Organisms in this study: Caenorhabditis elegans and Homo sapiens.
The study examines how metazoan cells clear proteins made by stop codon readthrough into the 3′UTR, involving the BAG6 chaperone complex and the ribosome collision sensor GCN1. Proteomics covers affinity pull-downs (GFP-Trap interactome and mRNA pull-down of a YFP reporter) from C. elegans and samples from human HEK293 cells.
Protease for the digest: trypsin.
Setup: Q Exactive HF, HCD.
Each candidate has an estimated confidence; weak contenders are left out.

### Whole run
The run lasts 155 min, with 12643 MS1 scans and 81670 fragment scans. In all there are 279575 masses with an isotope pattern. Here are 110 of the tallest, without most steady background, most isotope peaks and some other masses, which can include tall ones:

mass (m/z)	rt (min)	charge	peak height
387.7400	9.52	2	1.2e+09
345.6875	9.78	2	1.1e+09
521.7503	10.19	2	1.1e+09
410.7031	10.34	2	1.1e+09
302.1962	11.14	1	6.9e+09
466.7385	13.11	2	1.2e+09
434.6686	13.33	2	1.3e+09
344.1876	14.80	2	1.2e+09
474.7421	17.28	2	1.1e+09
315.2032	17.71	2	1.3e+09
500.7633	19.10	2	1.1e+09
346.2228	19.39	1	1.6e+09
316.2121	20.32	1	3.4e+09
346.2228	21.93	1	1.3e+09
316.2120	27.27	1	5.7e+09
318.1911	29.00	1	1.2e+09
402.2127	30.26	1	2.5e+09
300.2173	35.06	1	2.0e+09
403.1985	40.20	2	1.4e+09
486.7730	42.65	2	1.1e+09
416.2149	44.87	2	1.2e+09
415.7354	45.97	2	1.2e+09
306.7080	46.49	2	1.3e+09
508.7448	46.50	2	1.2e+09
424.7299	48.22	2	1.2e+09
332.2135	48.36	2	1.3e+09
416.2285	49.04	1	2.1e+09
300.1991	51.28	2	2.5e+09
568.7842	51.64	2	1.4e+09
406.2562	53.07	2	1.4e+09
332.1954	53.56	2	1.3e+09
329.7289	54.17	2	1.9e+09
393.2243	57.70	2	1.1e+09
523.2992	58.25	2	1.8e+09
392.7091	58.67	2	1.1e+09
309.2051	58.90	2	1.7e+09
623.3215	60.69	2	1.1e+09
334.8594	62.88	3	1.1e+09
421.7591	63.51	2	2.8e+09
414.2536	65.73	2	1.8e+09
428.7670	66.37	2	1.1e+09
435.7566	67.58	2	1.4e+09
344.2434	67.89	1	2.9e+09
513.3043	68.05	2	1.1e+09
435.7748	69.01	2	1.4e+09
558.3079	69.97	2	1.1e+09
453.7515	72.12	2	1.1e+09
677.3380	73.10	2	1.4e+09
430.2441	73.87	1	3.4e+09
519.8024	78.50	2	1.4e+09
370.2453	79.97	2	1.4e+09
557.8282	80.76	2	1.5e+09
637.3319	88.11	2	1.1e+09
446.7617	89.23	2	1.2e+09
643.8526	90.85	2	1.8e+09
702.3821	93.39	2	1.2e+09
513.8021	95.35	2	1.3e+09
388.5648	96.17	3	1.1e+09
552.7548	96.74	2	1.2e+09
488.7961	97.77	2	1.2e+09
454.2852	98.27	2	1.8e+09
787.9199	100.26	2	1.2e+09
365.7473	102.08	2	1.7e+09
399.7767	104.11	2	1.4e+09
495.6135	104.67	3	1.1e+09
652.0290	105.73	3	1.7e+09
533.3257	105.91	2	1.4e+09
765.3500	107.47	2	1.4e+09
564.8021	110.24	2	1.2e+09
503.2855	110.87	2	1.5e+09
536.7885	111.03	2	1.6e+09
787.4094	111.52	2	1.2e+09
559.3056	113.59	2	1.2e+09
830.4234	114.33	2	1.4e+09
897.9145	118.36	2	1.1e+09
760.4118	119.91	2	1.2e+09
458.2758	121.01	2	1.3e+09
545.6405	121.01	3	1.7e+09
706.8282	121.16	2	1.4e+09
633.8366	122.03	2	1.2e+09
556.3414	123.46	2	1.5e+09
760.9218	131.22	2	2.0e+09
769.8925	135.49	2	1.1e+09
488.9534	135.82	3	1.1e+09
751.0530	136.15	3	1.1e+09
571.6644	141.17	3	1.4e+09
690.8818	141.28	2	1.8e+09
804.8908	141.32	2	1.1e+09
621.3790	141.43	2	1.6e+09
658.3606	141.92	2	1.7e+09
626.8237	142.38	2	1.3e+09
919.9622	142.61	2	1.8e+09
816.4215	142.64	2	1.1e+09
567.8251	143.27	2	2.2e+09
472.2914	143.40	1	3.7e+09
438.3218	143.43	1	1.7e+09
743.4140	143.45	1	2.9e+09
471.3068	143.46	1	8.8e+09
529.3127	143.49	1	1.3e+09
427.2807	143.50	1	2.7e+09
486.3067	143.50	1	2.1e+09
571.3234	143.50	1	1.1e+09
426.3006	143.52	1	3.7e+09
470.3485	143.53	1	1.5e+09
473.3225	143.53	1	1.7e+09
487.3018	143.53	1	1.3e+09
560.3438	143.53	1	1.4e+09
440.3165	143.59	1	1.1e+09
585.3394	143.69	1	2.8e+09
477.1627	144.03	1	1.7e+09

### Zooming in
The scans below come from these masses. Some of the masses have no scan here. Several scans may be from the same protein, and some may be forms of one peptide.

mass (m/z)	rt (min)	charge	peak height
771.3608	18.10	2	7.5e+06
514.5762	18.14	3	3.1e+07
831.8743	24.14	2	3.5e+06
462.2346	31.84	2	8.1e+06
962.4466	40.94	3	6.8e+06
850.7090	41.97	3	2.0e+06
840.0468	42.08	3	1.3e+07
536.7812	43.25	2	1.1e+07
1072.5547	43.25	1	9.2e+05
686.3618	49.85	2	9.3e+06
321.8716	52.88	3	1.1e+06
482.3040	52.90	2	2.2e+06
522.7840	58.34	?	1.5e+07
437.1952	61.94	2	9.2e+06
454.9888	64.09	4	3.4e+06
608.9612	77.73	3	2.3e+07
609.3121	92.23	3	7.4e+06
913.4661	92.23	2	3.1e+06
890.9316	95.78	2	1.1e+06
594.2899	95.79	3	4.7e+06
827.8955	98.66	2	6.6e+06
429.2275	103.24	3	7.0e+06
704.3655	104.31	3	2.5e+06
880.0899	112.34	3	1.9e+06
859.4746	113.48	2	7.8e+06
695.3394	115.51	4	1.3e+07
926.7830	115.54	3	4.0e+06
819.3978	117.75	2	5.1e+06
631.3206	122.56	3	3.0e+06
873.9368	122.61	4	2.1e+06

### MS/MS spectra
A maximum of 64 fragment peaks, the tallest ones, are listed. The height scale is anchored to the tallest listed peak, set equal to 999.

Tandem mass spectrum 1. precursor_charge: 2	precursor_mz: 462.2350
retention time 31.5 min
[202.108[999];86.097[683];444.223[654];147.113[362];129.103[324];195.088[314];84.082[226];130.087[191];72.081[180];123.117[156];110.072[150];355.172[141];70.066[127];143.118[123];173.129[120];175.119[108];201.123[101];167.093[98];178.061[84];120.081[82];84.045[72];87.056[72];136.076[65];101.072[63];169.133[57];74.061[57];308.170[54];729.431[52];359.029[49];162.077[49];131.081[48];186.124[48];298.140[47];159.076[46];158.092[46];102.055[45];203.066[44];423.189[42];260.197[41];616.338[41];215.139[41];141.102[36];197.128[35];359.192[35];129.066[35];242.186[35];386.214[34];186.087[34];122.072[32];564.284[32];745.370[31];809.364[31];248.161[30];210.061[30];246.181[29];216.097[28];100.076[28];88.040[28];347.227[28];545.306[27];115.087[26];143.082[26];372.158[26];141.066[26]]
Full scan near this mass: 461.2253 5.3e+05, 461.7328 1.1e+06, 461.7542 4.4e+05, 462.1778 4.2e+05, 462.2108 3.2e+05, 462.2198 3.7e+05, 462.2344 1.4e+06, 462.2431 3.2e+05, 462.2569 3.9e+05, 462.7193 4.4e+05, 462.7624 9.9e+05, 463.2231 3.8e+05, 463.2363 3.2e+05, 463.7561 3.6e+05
Peptide matches:
#1 LSDAIM[Oxidation]EK via the M+1 peak (toss-up, 40%)
Protein: VWFA domain-containing protein (CELE_T14B4.3, Q22482), if the peptide is right
Peak labels: 147.11 y1, 423.19 y3, 809.36 y7, 201.12 b2, 129.10 y1-H2O, 130.09 y1-NH3, 359.19 y3-CH4SO, 745.37 y7-CH4SO, 298.14 b3-H2O, 173.13 a2, 84.05 imm(E-H2O), 84.08 imm(K-NH3), 86.10 imm(L/I), 88.04 imm(D), 102.06 imm(E)

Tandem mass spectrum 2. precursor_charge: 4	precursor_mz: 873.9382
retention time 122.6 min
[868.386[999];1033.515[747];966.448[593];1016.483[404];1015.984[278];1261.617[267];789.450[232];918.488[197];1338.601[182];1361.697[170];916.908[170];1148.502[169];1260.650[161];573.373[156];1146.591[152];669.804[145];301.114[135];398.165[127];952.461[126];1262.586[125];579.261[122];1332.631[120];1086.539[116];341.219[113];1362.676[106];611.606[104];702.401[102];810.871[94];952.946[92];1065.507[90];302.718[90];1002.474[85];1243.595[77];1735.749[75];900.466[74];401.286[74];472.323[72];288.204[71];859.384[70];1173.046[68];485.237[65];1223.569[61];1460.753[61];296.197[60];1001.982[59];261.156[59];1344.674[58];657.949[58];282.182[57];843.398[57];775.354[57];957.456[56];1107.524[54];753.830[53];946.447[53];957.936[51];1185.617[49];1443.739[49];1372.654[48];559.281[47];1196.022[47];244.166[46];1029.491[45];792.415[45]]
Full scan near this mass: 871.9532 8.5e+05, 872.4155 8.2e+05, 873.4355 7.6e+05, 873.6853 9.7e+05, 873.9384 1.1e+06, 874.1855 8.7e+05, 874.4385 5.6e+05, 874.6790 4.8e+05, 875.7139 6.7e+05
Peptide matches:
#1 TQEGLRSQEGHDPNADPVVVTNIDESETALLR via the M+2 peak (near certain, 99%)
Protein: Elongation factor Ts, mitochondrial (tsfm-1, Q20819)
Peak labels: 288.20 y2, 401.29 y3, 472.32 y4, 573.37 y5, 702.40 y6, 789.45 y7, 918.49 y8, 1033.52 y9, 1146.59 y10, 1260.65 y11, 1361.70 y12, 1460.75 y13, 900.47 b8, 1029.49 b9, 1086.54 b10, 1223.57 b11, 1338.60 b12, 669.80 b12++, 775.35 b14++, 810.87 b15++, 1735.75 b16, 868.39 b16++, 579.26 b16+++, 916.91 b17++, 611.61 b17+++, 966.45 b18++, 1015.98 b19++, 1065.51 b20++, 1173.05 b22++, 1016.48 y9-NH3, 1243.60 y11-NH3, 1344.67 y12-NH3, 1443.74 y13-NH3, 398.17 b4-H2O, 859.38 b16-H2O++, 957.46 b18-H2O++, 957.94 b18-NH3++, 1107.52 b21-NH3++, 296.20 internal PVV, 301.11 internal NAD

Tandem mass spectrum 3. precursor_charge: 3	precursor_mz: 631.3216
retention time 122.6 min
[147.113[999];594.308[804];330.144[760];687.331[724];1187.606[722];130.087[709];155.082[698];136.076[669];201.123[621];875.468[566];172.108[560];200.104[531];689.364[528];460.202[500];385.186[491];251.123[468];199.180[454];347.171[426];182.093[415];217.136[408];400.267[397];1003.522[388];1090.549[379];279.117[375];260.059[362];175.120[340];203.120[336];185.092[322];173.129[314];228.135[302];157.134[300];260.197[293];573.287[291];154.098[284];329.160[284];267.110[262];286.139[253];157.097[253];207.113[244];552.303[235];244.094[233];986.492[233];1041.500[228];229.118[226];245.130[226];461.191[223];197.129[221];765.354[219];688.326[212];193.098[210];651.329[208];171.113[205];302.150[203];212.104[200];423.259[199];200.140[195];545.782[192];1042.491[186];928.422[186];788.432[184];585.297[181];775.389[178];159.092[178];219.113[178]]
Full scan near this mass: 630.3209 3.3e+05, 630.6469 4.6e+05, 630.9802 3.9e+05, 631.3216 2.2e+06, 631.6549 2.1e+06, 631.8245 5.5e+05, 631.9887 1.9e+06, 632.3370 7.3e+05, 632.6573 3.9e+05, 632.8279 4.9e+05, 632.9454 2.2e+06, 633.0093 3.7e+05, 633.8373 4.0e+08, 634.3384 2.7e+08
Peptide matches:
#1 QAFMLNPSQSVHEYLK (near certain, 99%)
Protein: Elongation factor Ts, mitochondrial (tsfm-1, Q20819)
Peak labels: 147.11 y1, 260.20 y2, 423.26 y3, 552.30 y4, 689.36 y5, 788.43 y6, 875.47 y7, 1003.52 y8, 1090.55 y9, 545.78 y9++, 1187.61 y10, 594.31 y10++, 651.33 y11++, 200.10 b2, 347.17 b3, 130.09 y1-NH3, 986.49 y8-NH3, 585.30 y10-H2O++, 182.09 b2-H2O, 329.16 b3-H2O, 330.14 b3-NH3, 460.20 b4-H2O, 461.19 b4-NH3, 573.29 b5-H2O, 687.33 b6-H2O, 172.11 a2, 157.10 internal PS-CO, 185.09 internal PS, 200.14 internal LN-CO, 212.10 internal NP, 217.14 internal ML-CO, 219.11 internal AF, 228.14 internal LN, 245.13 internal ML, 251.12 internal FM-CO, 267.11 internal HE, 279.12 internal FM, 136.08 imm(Y)

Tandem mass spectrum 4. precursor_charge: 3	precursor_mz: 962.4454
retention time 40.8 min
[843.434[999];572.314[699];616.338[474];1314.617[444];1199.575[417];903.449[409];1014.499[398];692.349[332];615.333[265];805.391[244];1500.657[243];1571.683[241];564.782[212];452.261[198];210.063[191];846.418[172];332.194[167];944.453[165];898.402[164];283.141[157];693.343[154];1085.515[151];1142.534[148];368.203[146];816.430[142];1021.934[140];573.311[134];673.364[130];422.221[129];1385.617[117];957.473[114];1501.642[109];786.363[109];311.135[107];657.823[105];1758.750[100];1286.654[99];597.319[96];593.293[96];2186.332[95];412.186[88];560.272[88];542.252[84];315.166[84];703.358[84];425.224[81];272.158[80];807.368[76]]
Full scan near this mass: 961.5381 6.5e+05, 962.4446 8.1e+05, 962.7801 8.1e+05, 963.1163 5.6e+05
Peptide matches:
#1 GGPRGPP[Oxidation]GPGGPQGEAGEDGGAGNP[Oxidation]GTP[Oxidation]GQVR (likely, 65%)
Protein: Nematode cuticle collagen N-terminal domain-containing protein (col-20, P91249), if the peptide is right
Peak labels: 572.31 y5, 673.36 y6, 843.43 y8, 422.22 y8++, 957.47 y9, 1014.50 y10, 1085.52 y11, 1142.53 y12, 1199.58 y13, 1500.66 y16, 1571.68 y17, 368.20 b4, 425.22 b5, 692.35 b8, 846.42 b10, 903.45 b11, 564.78 b13++, 593.29 b14++, 1314.62 b15, 657.82 b15++, 693.34 b16++, 786.36 b18++, 1021.93 b24++, 283.14 internal GPQ

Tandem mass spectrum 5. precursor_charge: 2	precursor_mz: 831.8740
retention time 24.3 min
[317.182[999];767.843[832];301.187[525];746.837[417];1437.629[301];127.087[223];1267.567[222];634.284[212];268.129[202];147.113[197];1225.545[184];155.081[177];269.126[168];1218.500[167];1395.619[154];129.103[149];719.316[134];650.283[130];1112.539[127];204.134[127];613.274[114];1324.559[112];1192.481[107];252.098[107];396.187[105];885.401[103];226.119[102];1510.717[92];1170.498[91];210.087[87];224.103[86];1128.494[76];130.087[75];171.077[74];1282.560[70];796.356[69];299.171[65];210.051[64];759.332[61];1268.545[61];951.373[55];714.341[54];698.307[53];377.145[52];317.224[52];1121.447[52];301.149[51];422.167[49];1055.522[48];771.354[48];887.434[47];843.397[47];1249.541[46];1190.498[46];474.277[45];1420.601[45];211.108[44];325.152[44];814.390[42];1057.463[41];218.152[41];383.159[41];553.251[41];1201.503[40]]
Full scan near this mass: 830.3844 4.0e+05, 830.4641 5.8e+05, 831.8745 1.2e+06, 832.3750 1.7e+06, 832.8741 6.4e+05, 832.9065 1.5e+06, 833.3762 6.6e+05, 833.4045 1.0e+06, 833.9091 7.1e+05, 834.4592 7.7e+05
Peptide matches:
#1 AGPP[Oxidation]GPP[Oxidation]GDNGPNGEP[Oxidation]GK (likely, 75%)
Protein: Nematode cuticle collagen N-terminal domain-containing protein (col-20, P91249), if the peptide is right
Peak labels: 147.11 y1, 204.13 y2, 317.18 y3, 714.34 y7, 771.35 y8, 885.40 y9, 1057.46 y11, 1170.50 y12, 1267.57 y13, 634.28 y13++, 1324.56 y14, 1437.63 y15, 719.32 y15++, 767.84 y16++, 796.36 y17++, 226.12 b3, 396.19 b5, 129.10 y1-H2O, 130.09 y1-NH3, 299.17 y3-H2O, 1249.54 y13-H2O, 1420.60 y15-NH3, 759.33 y16-NH3++, 127.09 internal GP-CO, 155.08 internal GP, 171.08 internal P[Oxidation]G, 211.11 internal PP[Oxidation], 268.13 internal GPP[Oxidation], 269.13 internal NGP, 325.15 internal GPP[Oxidation]G, 383.16 internal PP[Oxidation]GD

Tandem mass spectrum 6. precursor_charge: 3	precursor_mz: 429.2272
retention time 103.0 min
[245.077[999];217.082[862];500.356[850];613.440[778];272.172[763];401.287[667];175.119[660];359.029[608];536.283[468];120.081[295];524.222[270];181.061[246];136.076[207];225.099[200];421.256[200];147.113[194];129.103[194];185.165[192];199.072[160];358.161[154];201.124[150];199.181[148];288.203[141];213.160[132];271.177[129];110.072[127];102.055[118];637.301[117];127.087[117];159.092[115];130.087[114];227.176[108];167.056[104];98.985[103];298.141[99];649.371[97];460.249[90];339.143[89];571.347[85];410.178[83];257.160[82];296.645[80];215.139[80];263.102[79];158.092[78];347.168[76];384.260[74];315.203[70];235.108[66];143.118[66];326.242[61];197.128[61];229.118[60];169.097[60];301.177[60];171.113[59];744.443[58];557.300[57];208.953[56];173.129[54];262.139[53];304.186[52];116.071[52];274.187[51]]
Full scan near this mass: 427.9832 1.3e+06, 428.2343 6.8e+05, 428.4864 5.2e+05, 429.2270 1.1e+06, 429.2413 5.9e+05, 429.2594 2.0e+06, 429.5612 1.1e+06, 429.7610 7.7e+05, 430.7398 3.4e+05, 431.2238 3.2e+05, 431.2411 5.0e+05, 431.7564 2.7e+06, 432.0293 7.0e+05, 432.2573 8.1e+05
Peptide matches:
#1 SHNANILDFVR (near certain, 99%)
Protein: Elongation factor Ts, mitochondrial (tsfm-1, Q20819)
Peak labels: 175.12 y1, 274.19 y2, 421.26 y3, 536.28 y4, 649.37 y5, 225.10 b2, 339.14 b3, 410.18 b4, 524.22 b5, 637.30 b6, 158.09 y1-NH3, 257.16 y2-NH3, 744.44 y6-H2O, 110.07 imm(H), 120.08 imm(F)

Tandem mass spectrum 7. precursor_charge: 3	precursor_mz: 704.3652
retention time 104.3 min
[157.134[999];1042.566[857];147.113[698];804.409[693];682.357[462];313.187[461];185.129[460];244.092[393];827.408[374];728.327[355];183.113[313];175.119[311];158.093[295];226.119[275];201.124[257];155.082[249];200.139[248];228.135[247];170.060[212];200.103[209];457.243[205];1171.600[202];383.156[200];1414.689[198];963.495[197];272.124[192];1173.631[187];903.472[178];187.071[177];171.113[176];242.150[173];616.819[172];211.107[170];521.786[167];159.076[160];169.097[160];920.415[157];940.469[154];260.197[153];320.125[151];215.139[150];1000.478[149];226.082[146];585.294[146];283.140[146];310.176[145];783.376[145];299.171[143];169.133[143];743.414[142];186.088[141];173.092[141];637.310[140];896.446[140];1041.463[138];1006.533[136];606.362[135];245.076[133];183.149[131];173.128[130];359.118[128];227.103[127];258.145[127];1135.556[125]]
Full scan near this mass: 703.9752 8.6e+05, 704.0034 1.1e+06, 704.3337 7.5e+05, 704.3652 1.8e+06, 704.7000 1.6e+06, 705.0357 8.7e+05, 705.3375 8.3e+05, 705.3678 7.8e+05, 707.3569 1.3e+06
Peptide matches:
#1 AIQVDGINEEPTTHAQFLK (near certain, 99%)
Protein: SAC domain-containing protein (figo-1, P90770)
Peak labels: 147.11 y1, 260.20 y2, 606.36 y5, 743.41 y6, 1042.57 y9, 521.79 y9++, 1171.60 y10, 1414.69 y12, 185.13 b2, 313.19 b3, 940.47 b9, 157.13 a2, 272.12 internal VDG

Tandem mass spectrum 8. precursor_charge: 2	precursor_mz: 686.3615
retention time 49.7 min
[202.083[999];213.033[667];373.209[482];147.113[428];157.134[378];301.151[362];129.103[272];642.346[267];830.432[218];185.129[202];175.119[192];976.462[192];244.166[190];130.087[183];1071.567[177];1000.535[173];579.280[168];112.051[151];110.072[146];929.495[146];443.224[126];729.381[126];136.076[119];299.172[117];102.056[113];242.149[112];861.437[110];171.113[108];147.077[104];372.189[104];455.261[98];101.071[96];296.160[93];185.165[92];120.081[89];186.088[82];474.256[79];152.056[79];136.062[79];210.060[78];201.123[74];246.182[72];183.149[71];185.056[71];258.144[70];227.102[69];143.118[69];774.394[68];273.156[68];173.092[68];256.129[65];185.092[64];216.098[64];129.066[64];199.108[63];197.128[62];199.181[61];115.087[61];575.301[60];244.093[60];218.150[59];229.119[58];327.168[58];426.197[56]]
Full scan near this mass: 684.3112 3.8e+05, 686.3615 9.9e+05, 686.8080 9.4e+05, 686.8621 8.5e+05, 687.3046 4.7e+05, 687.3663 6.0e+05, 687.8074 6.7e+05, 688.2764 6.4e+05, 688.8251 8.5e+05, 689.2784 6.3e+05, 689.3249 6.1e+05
Peptide matches:
#1 SNVAAVTSPATPEK (near certain, 99%)
Protein: Small-subunit processome Utp12 domain-containing protein (CELE_T10B5.3, O76407)
Peak labels: 147.11 y1, 373.21 y3, 474.26 y4, 642.35 y6, 729.38 y7, 830.43 y8, 929.50 y9, 1000.54 y10, 1071.57 y11, 202.08 b2, 301.15 b3, 372.19 b4, 443.22 b5, 129.10 y1-H2O, 130.09 y1-NH3, 258.14 y2-H2O, 185.06 b2-NH3, 426.20 b5-NH3, 273.16 a3, 143.12 internal VA-CO, 171.11 internal VA, 173.09 internal AT, 185.09 internal SP, 199.11 internal TP, 201.12 internal VT, 227.10 internal PE, 242.15 internal VAA, 256.13 internal SPA, 102.06 imm(E)

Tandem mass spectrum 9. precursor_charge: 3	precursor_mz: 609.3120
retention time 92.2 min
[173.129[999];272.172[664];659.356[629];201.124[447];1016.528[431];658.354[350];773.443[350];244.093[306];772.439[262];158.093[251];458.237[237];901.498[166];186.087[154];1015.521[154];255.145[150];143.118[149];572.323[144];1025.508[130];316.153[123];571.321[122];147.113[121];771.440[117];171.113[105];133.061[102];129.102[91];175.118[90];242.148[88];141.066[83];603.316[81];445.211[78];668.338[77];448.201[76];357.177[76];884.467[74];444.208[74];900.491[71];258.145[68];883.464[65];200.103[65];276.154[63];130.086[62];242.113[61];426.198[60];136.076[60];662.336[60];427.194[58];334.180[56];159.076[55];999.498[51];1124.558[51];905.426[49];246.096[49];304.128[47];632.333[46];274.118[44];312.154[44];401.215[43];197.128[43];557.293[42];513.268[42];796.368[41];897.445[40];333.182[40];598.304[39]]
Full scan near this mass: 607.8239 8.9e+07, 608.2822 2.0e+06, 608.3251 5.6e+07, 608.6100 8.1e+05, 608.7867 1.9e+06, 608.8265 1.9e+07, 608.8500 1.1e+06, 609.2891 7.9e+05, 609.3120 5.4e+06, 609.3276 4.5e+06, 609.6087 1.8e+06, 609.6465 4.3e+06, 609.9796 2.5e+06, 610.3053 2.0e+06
Peptide matches:
#1 NAFGLGAAVGAHQAIGDEK (very likely, 90%)
Protein: VWFA domain-containing protein (CELE_T14B4.3, Q22482)
Peak labels: 147.11 y1, 276.15 y2, 448.20 y4, 632.33 y6, 897.45 y8, 1025.51 y10, 1124.56 y11, 598.30 y12++, 662.34 y14++, 186.09 b2, 129.10 y1-H2O, 130.09 y1-NH3, 258.15 y2-H2O, 158.09 a2, 603.32 precursor-H2O+++
Probably co-isolated: SLDQLSLGEPR, charge 2, m/z 607.82; its peaks: 175.12 y1, 201.12 b2, 272.17 y2, 401.22 y3, 444.21 b4, 458.24 y4, 557.29 b5, 571.32 y5, 658.35 y6, 771.44 y7

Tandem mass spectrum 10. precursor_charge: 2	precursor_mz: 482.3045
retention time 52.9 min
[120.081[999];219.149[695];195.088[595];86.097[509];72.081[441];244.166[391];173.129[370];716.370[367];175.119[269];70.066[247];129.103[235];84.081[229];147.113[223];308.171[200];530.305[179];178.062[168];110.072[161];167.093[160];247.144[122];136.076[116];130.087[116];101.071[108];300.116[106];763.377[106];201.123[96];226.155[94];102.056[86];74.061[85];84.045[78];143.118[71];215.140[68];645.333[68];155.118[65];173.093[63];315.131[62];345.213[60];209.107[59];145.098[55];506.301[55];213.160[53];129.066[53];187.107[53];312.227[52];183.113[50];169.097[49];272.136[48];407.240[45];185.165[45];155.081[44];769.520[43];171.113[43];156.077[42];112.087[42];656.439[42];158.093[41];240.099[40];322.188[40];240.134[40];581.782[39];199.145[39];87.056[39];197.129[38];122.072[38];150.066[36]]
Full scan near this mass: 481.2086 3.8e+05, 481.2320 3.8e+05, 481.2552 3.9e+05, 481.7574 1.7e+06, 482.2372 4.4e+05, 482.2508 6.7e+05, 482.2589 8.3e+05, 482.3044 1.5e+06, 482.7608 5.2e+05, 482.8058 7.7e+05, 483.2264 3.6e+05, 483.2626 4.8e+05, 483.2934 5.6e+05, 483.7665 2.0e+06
Peptide matches:
#1 GHLVVLTPK (near certain, 99%)
Protein: Winged helix-turn-helix domain-containing protein (CELE_H14E04.2, H2L0A6)
Peak labels: 147.11 y1, 244.17 y2, 345.21 y3, 656.44 y6, 769.52 y7, 195.09 b2, 308.17 b3, 407.24 b4, 129.10 y1-H2O, 130.09 y1-NH3, 226.16 y2-H2O, 167.09 a2, 312.23 internal LVV, 70.07 imm(P), 72.08 imm(V), 74.06 imm(T), 84.08 imm(K-NH3), 86.10 imm(L/I), 110.07 imm(H)

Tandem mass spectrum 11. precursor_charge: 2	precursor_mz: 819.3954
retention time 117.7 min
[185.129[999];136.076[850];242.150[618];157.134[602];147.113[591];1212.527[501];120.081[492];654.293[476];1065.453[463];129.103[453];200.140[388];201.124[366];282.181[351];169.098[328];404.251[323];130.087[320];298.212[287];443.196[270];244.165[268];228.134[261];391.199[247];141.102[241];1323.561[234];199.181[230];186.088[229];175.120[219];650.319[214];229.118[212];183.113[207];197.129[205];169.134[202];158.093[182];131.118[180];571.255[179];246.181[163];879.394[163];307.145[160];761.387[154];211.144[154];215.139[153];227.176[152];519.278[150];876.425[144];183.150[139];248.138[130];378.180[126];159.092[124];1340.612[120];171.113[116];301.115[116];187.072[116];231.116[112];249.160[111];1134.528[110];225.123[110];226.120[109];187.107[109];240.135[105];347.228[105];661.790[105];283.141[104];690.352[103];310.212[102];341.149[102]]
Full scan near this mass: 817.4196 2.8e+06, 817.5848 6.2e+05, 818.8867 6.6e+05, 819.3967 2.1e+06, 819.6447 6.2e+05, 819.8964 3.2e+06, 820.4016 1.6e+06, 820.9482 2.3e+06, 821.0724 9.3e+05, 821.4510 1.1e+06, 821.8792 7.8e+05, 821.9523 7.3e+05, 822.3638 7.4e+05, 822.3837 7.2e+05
Peptide matches:
#1 ALIQFGENDMDSAVK (near certain, 99%)
Protein: Elongation factor Ts, mitochondrial (tsfm-1, Q20819)
Peak labels: 147.11 y1, 246.18 y2, 404.25 y4, 519.28 y5, 650.32 y6, 879.39 y8, 1065.45 y10, 1212.53 y11, 185.13 b2, 298.21 b3, 129.10 y1-H2O, 130.09 y1-NH3, 1323.56 y12-NH3, 661.79 y12-H2O++, 157.13 a2, 301.12 internal GEN, 120.08 imm(F)

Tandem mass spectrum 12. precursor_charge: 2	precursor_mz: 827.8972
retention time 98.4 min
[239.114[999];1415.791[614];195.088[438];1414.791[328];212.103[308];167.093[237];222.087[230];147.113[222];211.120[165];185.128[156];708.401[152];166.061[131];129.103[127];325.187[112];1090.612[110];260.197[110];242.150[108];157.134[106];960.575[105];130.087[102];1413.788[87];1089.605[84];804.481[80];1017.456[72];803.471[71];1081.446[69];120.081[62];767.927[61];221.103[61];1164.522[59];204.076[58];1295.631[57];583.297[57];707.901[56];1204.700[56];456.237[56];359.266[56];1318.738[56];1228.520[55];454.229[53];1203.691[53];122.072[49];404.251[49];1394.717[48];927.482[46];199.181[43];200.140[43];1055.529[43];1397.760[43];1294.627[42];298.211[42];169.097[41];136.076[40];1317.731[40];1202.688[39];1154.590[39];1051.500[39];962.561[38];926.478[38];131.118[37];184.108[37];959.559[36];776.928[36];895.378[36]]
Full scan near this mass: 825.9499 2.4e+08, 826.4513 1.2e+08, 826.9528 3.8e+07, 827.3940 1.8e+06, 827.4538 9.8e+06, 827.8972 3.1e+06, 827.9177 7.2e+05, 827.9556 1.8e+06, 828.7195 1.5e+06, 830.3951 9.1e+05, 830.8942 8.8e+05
Peptide matches:
#1 ALIQFGENDM[Oxidation]DSAVK via the M+1 peak (very likely, 90%)
Protein: Elongation factor Ts, mitochondrial (tsfm-1, Q20819)
Peak labels: 147.11 y1, 404.25 y4, 895.38 y8, 1081.45 y10, 1228.52 y11, 185.13 b2, 298.21 b3, 129.10 y1-H2O, 130.09 y1-NH3, 1017.46 y10-CH4SO, 1164.52 y11-CH4SO, 157.13 a2, 120.08 imm(F)

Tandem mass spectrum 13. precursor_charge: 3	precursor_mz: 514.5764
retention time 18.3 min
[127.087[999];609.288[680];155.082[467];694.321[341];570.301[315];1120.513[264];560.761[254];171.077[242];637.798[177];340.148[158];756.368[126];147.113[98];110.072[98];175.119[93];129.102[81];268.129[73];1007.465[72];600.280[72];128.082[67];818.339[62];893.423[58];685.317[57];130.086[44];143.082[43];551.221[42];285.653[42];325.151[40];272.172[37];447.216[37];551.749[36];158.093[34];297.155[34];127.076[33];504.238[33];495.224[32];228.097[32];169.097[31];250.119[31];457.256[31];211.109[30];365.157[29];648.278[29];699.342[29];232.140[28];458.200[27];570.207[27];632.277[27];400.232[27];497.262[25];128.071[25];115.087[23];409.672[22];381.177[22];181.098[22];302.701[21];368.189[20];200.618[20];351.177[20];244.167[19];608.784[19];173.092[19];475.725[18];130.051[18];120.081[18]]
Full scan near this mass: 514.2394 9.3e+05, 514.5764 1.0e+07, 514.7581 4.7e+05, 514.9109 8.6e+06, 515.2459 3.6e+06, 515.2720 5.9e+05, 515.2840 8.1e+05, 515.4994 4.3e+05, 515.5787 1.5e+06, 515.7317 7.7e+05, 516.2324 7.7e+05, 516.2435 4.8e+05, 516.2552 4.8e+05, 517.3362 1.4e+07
Peptide matches:
#1 GPP[Oxidation]GPP[Oxidation]GGHGEP[Oxidation]GPAGR (very likely, 90%)
Protein: Nematode cuticle collagen N-terminal domain-containing protein (col-20, P91249)
Peak labels: 175.12 y1, 232.14 y2, 400.23 y4, 200.62 y4++, 457.26 y5, 570.30 y6, 285.65 y6++, 699.34 y7, 756.37 y8, 893.42 y9, 447.22 y9++, 475.73 y10++, 1007.47 y11, 504.24 y11++, 1120.51 y12, 560.76 y12++, 609.29 y13++, 637.80 y14++, 694.32 y15++, 155.08 b2, 268.13 b3, 325.15 b4, 158.09 y1-NH3, 600.28 y13-H2O++, 685.32 y15-H2O++, 250.12 b3-H2O, 127.09 a2, 297.16 a4, 143.08 internal P[Oxidation]G-CO, 169.10 internal PA, 171.08 internal P[Oxidation]G, 211.11 internal PP[Oxidation], 228.10 internal P[Oxidation]GG, 365.16 internal P[Oxidation]GGH, 381.18 internal P[Oxidation]GPP[Oxidation], 551.22 internal P[Oxidation]GGHGE, 110.07 imm(H)

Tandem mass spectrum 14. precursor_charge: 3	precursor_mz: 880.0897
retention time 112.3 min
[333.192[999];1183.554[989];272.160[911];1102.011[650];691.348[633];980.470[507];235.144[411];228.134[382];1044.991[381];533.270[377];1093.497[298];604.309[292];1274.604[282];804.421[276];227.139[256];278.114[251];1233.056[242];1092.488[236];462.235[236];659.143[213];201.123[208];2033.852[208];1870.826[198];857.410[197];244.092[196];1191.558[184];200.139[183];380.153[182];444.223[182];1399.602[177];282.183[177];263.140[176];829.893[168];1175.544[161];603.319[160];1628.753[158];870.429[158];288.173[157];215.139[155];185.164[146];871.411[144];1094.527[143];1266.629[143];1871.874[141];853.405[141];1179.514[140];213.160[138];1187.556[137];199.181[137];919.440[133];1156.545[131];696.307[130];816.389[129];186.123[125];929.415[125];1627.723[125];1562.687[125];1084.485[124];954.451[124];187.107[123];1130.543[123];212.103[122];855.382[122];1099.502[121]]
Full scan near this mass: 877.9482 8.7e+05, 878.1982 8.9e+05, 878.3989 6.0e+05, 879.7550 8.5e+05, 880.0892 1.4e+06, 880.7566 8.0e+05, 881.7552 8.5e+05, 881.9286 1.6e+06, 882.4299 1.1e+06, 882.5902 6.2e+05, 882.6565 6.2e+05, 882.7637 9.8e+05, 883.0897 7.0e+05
Peptide matches:
#1 TAVYNESDVRLDSGPNDISAAEWK via the M+1 peak (near certain, 99%)
Protein: Protein hsr-9 (hsr-9, Q7JKP6)
Peak labels: 333.19 y2, 462.24 y3, 533.27 y4, 604.31 y5, 691.35 y6, 804.42 y7, 919.44 y8, 1130.54 y10, 1187.56 y11, 1274.60 y12, 980.47 y18++, 1044.99 y19++, 1102.01 y20++, 1183.55 y21++, 272.16 b3, 444.22 y3-H2O, 870.43 y16-H2O++, 1093.50 y20-NH3++, 201.12 internal IS, 212.10 internal PN, 235.14 internal VY-CO, 244.09 internal NE, 263.14 internal VY, 278.11 internal YN

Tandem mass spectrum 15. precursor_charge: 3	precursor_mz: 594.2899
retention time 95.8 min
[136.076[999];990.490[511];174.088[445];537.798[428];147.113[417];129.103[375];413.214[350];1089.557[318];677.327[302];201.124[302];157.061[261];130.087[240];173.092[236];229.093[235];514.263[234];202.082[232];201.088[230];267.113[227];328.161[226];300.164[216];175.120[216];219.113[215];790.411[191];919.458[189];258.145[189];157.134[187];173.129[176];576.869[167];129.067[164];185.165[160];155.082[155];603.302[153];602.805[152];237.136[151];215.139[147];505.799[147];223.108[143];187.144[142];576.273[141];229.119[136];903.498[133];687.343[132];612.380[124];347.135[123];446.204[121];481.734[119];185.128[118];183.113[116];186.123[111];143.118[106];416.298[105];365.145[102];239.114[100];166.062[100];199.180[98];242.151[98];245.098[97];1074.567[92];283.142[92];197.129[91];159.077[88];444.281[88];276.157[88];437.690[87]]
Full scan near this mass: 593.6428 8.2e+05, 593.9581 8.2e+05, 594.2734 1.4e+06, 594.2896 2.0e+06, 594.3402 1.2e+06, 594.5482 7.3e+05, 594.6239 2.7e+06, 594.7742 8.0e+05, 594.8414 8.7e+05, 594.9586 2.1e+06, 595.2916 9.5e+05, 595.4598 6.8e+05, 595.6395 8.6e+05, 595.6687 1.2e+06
Peptide matches:
#1 NSYGGNVVAEIYTHEK (near certain, 99%)
Protein: VWFA domain-containing protein (CELE_T14B4.3, Q22482)
Peak labels: 147.11 y1, 276.16 y2, 413.21 y3, 514.26 y4, 677.33 y5, 790.41 y6, 919.46 y7, 990.49 y8, 1089.56 y9, 202.08 b2, 365.15 b3, 129.10 y1-H2O, 130.09 y1-NH3, 258.15 y2-H2O, 347.14 b3-H2O, 174.09 a2, 229.09 internal GGN, 328.16 internal GGNV, 136.08 imm(Y)

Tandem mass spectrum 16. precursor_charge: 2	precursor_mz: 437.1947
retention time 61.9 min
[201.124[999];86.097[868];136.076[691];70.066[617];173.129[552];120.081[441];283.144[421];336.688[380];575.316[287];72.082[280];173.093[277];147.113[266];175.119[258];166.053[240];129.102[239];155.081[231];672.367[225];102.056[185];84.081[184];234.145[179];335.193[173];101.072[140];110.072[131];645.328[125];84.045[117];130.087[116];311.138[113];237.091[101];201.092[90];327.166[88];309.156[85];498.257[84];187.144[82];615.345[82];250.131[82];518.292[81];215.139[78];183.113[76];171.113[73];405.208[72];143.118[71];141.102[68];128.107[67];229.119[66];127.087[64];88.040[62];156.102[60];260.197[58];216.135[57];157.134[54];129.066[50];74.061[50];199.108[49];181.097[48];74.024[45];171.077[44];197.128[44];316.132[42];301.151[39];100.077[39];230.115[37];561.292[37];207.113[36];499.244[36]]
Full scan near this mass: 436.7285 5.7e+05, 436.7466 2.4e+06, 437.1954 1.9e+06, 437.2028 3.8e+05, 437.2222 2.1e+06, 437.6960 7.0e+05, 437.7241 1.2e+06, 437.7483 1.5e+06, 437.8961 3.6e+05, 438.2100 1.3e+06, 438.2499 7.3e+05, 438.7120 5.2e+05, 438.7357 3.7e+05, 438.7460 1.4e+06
Peptide matches: no confident match

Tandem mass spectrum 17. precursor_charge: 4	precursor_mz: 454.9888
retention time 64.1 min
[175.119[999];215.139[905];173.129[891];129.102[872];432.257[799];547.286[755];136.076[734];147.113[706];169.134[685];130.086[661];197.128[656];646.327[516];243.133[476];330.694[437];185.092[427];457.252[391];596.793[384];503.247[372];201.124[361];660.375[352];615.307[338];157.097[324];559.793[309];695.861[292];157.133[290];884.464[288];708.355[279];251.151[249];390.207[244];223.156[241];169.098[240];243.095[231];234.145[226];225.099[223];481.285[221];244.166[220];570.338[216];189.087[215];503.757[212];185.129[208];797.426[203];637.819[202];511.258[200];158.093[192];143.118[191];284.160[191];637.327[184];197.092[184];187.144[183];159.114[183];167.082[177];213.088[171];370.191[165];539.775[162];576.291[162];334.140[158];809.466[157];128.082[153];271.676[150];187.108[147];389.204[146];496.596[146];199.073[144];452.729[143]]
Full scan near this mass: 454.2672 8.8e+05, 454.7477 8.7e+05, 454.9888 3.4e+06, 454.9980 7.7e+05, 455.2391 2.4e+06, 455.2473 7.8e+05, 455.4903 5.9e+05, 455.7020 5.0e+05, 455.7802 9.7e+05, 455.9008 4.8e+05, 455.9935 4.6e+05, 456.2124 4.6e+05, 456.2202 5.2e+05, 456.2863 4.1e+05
Peptide matches:
#1 IESPVVNGHSHIN[Deamidated]GSLR (near certain, 99%)
Protein: Small-subunit processome Utp12 domain-containing protein (CELE_T10B5.3, O76407)
Peak labels: 175.12 y1, 432.26 y4, 547.29 y5, 660.38 y6, 330.69 y6++, 797.43 y7, 884.46 y8, 511.26 y9++, 539.78 y10++, 596.79 y11++, 646.33 y12++, 695.86 y13++, 496.60 y14+++, 243.13 b2, 158.09 y1-NH3, 390.21 y7-H2O++, 637.33 y12-H2O++, 637.82 y12-NH3++, 215.14 a2, 284.16 internal SPV

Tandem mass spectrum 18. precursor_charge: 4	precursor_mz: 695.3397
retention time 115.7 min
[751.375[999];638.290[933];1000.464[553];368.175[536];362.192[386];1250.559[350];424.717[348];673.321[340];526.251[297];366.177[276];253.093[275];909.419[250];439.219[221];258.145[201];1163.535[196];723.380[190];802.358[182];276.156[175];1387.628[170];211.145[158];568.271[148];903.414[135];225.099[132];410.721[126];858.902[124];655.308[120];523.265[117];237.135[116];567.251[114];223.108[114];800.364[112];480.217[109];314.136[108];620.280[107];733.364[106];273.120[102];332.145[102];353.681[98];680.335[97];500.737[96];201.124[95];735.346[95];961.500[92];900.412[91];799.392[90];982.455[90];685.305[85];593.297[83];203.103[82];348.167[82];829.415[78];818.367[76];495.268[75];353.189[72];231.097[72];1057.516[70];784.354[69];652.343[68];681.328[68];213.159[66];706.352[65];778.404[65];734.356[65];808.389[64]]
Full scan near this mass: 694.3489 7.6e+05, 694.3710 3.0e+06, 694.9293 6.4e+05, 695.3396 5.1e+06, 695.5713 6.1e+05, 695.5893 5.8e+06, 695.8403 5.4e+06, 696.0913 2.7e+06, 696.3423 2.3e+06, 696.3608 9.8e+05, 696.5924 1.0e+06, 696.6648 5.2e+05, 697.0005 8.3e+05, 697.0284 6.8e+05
Peptide matches:
#1 ASNIHDIPLTTEVHSYPTEFSYEK (near certain, 99%)
Protein: 63 kDa sperm flagellar membrane protein (CELE_ZC247.1, G5EBP5)
Peak labels: 276.16 y2, 439.22 y3, 526.25 y4, 673.32 y5, 802.36 y6, 903.41 y7, 1000.46 y8, 500.74 y8++, 1163.54 y9, 1250.56 y10, 1387.63 y11, 858.90 y14++, 909.42 y15++, 273.12 b3, 523.27 b5, 638.29 b6, 751.38 b7, 424.72 b8++, 258.15 y2-H2O, 655.31 y5-H2O, 784.35 y6-H2O, 982.46 y8-H2O, 685.31 y11-H2O++, 900.41 y15-H2O++, 620.28 b6-H2O, 733.36 b7-H2O, 734.36 b7-NH3, 495.27 a5, 723.38 a7, 203.10 internal TT, 211.15 internal IP, 225.10 internal HS, 231.10 internal TE, 237.14 internal VH, 253.09 internal HD, 314.14 internal TTE-H2O, 332.15 internal TTE, 366.18 internal IHD

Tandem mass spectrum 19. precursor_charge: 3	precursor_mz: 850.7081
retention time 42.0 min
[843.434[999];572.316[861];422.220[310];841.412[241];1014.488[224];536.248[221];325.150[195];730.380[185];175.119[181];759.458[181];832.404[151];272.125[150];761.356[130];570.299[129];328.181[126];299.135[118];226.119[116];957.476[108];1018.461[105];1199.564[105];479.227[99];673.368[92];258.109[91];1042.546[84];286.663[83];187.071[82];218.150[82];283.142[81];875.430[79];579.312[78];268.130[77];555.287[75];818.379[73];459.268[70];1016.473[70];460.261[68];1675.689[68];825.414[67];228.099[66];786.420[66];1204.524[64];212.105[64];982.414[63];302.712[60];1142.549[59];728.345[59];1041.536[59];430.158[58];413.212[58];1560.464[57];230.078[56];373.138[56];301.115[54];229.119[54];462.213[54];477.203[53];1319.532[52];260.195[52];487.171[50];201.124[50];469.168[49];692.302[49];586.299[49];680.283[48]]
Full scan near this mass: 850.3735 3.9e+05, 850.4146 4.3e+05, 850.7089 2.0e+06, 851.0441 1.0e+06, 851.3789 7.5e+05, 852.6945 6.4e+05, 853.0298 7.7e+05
Peptide matches:
#1 GPP[Oxidation]GP[Oxidation]GGP[Oxidation]QGEAGEDGGAGNP[Oxidation]GTP[Oxidation]GQVR (long shot, 35%)
Protein: Nematode cuticle collagen N-terminal domain-containing protein (col-20, P91249), if the peptide is right
Peak labels: 175.12 y1, 459.27 y4, 572.32 y5, 286.66 y5++, 673.37 y6, 730.38 y7, 843.43 y8, 422.22 y8++, 957.48 y9, 1014.49 y10, 1142.55 y12, 1199.56 y13, 268.13 b3, 325.15 b4, 555.29 y5-NH3, 328.18 y6-H2O++, 825.41 y8-H2O, 413.21 y8-H2O++, 477.20 b6-H2O, 187.07 internal GE, 228.10 internal NP[Oxidation], 230.08 internal DGG, 258.11 internal GEA, 272.13 internal P[Oxidation]GT, 299.14 internal GP[Oxidation]Q, 301.12 internal DGGA, 373.14 internal AGED

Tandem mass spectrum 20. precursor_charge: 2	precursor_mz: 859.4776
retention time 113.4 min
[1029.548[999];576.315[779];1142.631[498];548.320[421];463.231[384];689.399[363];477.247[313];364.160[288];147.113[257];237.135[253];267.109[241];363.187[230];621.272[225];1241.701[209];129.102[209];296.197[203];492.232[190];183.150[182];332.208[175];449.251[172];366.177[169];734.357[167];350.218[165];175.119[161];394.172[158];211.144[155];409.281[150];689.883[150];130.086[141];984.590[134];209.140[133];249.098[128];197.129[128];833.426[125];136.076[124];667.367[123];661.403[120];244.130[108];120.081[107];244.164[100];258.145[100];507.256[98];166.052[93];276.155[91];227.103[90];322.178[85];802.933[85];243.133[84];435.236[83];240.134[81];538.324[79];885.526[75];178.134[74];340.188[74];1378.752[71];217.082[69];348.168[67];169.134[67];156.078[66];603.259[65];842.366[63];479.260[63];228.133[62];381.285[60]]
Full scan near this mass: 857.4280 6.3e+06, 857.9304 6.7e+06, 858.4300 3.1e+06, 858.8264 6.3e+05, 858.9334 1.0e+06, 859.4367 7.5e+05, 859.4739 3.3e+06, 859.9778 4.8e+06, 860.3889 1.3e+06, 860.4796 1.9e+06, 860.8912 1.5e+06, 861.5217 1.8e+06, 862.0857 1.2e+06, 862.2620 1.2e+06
Peptide matches:
#1 LPEHVIPVVIEESEK (near certain, 99%)
Protein: 63 kDa sperm flagellar membrane protein (CELE_ZC247.1, G5EBP5)
Peak labels: 147.11 y1, 276.16 y2, 363.19 y3, 492.23 y4, 621.27 y5, 734.36 y6, 833.43 y7, 1029.55 y9, 1142.63 y10, 1241.70 y11, 1378.75 y12, 689.88 y12++, 802.93 y14++, 211.14 b2, 340.19 b3, 477.25 b4, 576.32 b5, 689.40 b6, 885.53 b8, 984.59 b9, 129.10 y1-H2O, 130.09 y1-NH3, 258.15 y2-H2O, 603.26 y5-H2O, 322.18 b3-H2O, 183.15 a2, 449.25 a4, 548.32 a5, 661.40 a6, 169.13 internal PV-CO, 197.13 internal PV, 209.14 internal HV-CO, 217.08 internal ES, 227.10 internal PE, 237.14 internal HV, 243.13 internal IE, 249.10 internal EH-H2O, 267.11 internal EH, 296.20 internal PVV, 348.17 internal EHV-H2O, 350.22 internal HVI, 364.16 internal PEH, 366.18 internal EHV, 409.28 internal VIPV, 463.23 internal PEHV, 479.26 internal EHVI, 538.32 internal PVVIE, 667.37 internal PVVIEE

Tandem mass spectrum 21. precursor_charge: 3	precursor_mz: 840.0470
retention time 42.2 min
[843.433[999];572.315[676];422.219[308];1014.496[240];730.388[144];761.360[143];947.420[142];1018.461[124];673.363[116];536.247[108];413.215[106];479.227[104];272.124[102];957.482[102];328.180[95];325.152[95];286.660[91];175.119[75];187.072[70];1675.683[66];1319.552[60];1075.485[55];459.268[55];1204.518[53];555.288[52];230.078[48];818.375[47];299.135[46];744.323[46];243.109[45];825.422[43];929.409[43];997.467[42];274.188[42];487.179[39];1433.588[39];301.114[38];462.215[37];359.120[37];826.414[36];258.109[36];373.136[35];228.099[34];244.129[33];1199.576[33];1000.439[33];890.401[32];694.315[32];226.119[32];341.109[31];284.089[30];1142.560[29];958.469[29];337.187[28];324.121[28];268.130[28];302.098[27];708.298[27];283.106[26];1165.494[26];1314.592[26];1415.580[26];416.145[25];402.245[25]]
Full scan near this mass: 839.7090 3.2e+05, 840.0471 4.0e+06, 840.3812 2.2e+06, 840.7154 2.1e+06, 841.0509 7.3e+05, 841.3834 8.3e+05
Peptide matches:
#1 GPP[Oxidation]GPGGPQGEAGEDGGAGNP[Oxidation]GTP[Oxidation]GQVR (likely, 70%)
Protein: Nematode cuticle collagen N-terminal domain-containing protein (col-20, P91249), if the peptide is right
Peak labels: 175.12 y1, 274.19 y2, 402.25 y3, 459.27 y4, 572.32 y5, 286.66 y5++, 673.36 y6, 337.19 y6++, 730.39 y7, 843.43 y8, 422.22 y8++, 957.48 y9, 1014.50 y10, 1142.56 y12, 1199.58 y13, 1314.59 y14, 268.13 b3, 325.15 b4, 479.23 b6, 536.25 b7, 761.36 b9, 818.38 b10, 947.42 b11, 1018.46 b12, 1075.49 b13, 1204.52 b14, 1319.55 b15, 1433.59 b17, 1675.68 b20, 555.29 y5-NH3, 328.18 y6-H2O++, 825.42 y8-H2O, 826.41 y8-NH3, 413.22 y8-H2O++, 997.47 y10-NH3, 744.32 b9-NH3, 929.41 b11-H2O, 1000.44 b12-H2O, 1415.58 b17-H2O, 187.07 internal GE, 226.12 internal PQ, 228.10 internal NP[Oxidation], 230.08 internal DGG, 243.11 internal AGN, 258.11 internal GEA, 272.12 internal P[Oxidation]GT, 284.09 internal GED-H2O, 299.14 internal P[Oxidation]GQ, 301.11 internal DGGA, 302.10 internal GED, 359.12 internal GEDG, 373.14 internal AGED

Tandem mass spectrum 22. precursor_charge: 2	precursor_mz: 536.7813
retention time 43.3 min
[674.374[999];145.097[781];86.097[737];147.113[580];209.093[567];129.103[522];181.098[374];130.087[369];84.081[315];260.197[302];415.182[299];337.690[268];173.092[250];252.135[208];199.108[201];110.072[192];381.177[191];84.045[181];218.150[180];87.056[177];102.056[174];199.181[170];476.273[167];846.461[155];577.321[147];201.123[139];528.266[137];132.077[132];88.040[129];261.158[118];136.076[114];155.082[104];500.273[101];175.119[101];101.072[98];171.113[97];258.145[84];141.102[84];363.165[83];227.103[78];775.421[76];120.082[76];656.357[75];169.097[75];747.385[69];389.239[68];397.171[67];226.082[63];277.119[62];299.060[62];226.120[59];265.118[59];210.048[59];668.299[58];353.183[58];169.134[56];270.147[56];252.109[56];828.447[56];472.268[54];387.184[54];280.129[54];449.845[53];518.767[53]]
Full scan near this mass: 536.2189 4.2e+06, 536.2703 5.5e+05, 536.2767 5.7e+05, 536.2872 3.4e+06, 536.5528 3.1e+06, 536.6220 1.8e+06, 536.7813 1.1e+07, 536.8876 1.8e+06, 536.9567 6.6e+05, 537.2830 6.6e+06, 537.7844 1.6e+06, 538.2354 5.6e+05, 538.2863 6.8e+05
Peptide matches:
#1 EPATPTSELK (near certain, 99%)
Protein: Small-subunit processome Utp12 domain-containing protein (CELE_T10B5.3, O76407)
Peak labels: 147.11 y1, 260.20 y2, 389.24 y3, 476.27 y4, 577.32 y5, 674.37 y6, 337.69 y6++, 775.42 y7, 846.46 y8, 227.10 b2, 129.10 y1-H2O, 130.09 y1-NH3, 656.36 y6-H2O, 828.45 y8-H2O, 209.09 b2-H2O, 280.13 b3-H2O, 381.18 b4-H2O, 102.06 a1, 199.11 a2, 270.15 a3, 528.27 precursor-NH3++, 141.10 internal PA-CO, 145.10 internal AT-CO, 155.08 internal AT-H2O, 169.10 internal PA, 173.09 internal AT, 415.18 internal PTSE, 84.05 imm(E-H2O), 84.08 imm(K-NH3), 86.10 imm(L/I)

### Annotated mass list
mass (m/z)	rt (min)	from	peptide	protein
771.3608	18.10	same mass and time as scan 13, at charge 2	GPP[Oxidation]GPP[Oxidation]GGHGEP[Oxidation]GPAGR	col-20
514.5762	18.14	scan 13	GPP[Oxidation]GPP[Oxidation]GGHGEP[Oxidation]GPAGR	col-20
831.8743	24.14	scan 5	AGPP[Oxidation]GPP[Oxidation]GDNGPNGEP[Oxidation]GK (uncertain)	col-20, if the peptide is right
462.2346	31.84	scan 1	LSDAIM[Oxidation]EK via the M+1 peak (only a guess)	VWFA domain-containing protein (Q22482), if the peptide is right
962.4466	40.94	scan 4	GGPRGPP[Oxidation]GPGGPQGEAGEDGGAGNP[Oxidation]GTP[Oxidation]GQVR (uncertain)	col-20, if the peptide is right
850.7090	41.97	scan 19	GPP[Oxidation]GP[Oxidation]GGP[Oxidation]QGEAGEDGGAGNP[Oxidation]GTP[Oxidation]GQVR (only a guess)	col-20, if the peptide is right
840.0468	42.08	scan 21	GPP[Oxidation]GPGGPQGEAGEDGGAGNP[Oxidation]GTP[Oxidation]GQVR (uncertain)	col-20, if the peptide is right
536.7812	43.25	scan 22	EPATPTSELK	Small-subunit processome Utp12 domain-containing protein (O76407)
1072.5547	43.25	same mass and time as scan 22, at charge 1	EPATPTSELK	Small-subunit processome Utp12 domain-containing protein (O76407)
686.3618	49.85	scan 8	SNVAAVTSPATPEK	Small-subunit processome Utp12 domain-containing protein (O76407)
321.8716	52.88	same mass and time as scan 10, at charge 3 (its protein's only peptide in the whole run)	GHLVVLTPK	Winged helix-turn-helix domain-containing protein (H2L0A6) (rests on one peptide)
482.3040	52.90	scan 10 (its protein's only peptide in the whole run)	GHLVVLTPK	Winged helix-turn-helix domain-containing protein (H2L0A6) (rests on one peptide)
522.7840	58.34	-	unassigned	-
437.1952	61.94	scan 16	unassigned	-
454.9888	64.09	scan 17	IESPVVNGHSHIN[Deamidated]GSLR	Small-subunit processome Utp12 domain-containing protein (O76407)
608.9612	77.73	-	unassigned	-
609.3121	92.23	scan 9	NAFGLGAAVGAHQAIGDEK	VWFA domain-containing protein (Q22482)
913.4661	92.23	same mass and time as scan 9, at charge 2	NAFGLGAAVGAHQAIGDEK	VWFA domain-containing protein (Q22482)
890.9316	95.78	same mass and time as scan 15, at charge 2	NSYGGNVVAEIYTHEK	VWFA domain-containing protein (Q22482)
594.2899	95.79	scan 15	NSYGGNVVAEIYTHEK	VWFA domain-containing protein (Q22482)
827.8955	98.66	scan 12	ALIQFGENDM[Oxidation]DSAVK via the M+1 peak	tsfm-1
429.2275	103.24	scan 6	SHNANILDFVR	tsfm-1
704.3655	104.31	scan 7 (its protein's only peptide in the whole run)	AIQVDGINEEPTTHAQFLK	figo-1 (rests on one peptide)
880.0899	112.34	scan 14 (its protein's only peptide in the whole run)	TAVYNESDVRLDSGPNDISAAEWK via the M+1 peak	hsr-9 (rests on one peptide)
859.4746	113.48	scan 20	LPEHVIPVVIEESEK	63 kDa sperm flagellar membrane protein (G5EBP5)
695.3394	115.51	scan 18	ASNIHDIPLTTEVHSYPTEFSYEK	63 kDa sperm flagellar membrane protein (G5EBP5)
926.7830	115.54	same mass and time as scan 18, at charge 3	ASNIHDIPLTTEVHSYPTEFSYEK	63 kDa sperm flagellar membrane protein (G5EBP5)
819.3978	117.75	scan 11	ALIQFGENDMDSAVK	tsfm-1
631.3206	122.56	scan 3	QAFMLNPSQSVHEYLK	tsfm-1
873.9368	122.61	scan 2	TQEGLRSQEGHDPNADPVVVTNIDESETALLR via the M+2 peak	tsfm-1

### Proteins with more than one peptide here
- Scans 2, 3, 6, 11 and 12: 4 peptides of Elongation factor Ts, mitochondrial (tsfm-1, Q20819). These scans cover residues 47-61 and 252-310 of its 316 residues.
- Scans 8, 17 and 22: 3 peptides of Small-subunit processome Utp12 domain-containing protein (CELE_T10B5.3, O76407). These scans cover residues 10-40 and 62-71 of its 295 residues.
- Scans 9 and 15: 2 peptides of VWFA domain-containing protein (CELE_T14B4.3, Q22482). These scans cover residues 47-65 and 207-222 of its 296 residues. Scan 1 may belong here too.
- Scans 18 and 20: 2 peptides of 63 kDa sperm flagellar membrane protein (CELE_ZC247.1, G5EBP5). These scans cover residues 335-373 of its 4389 residues.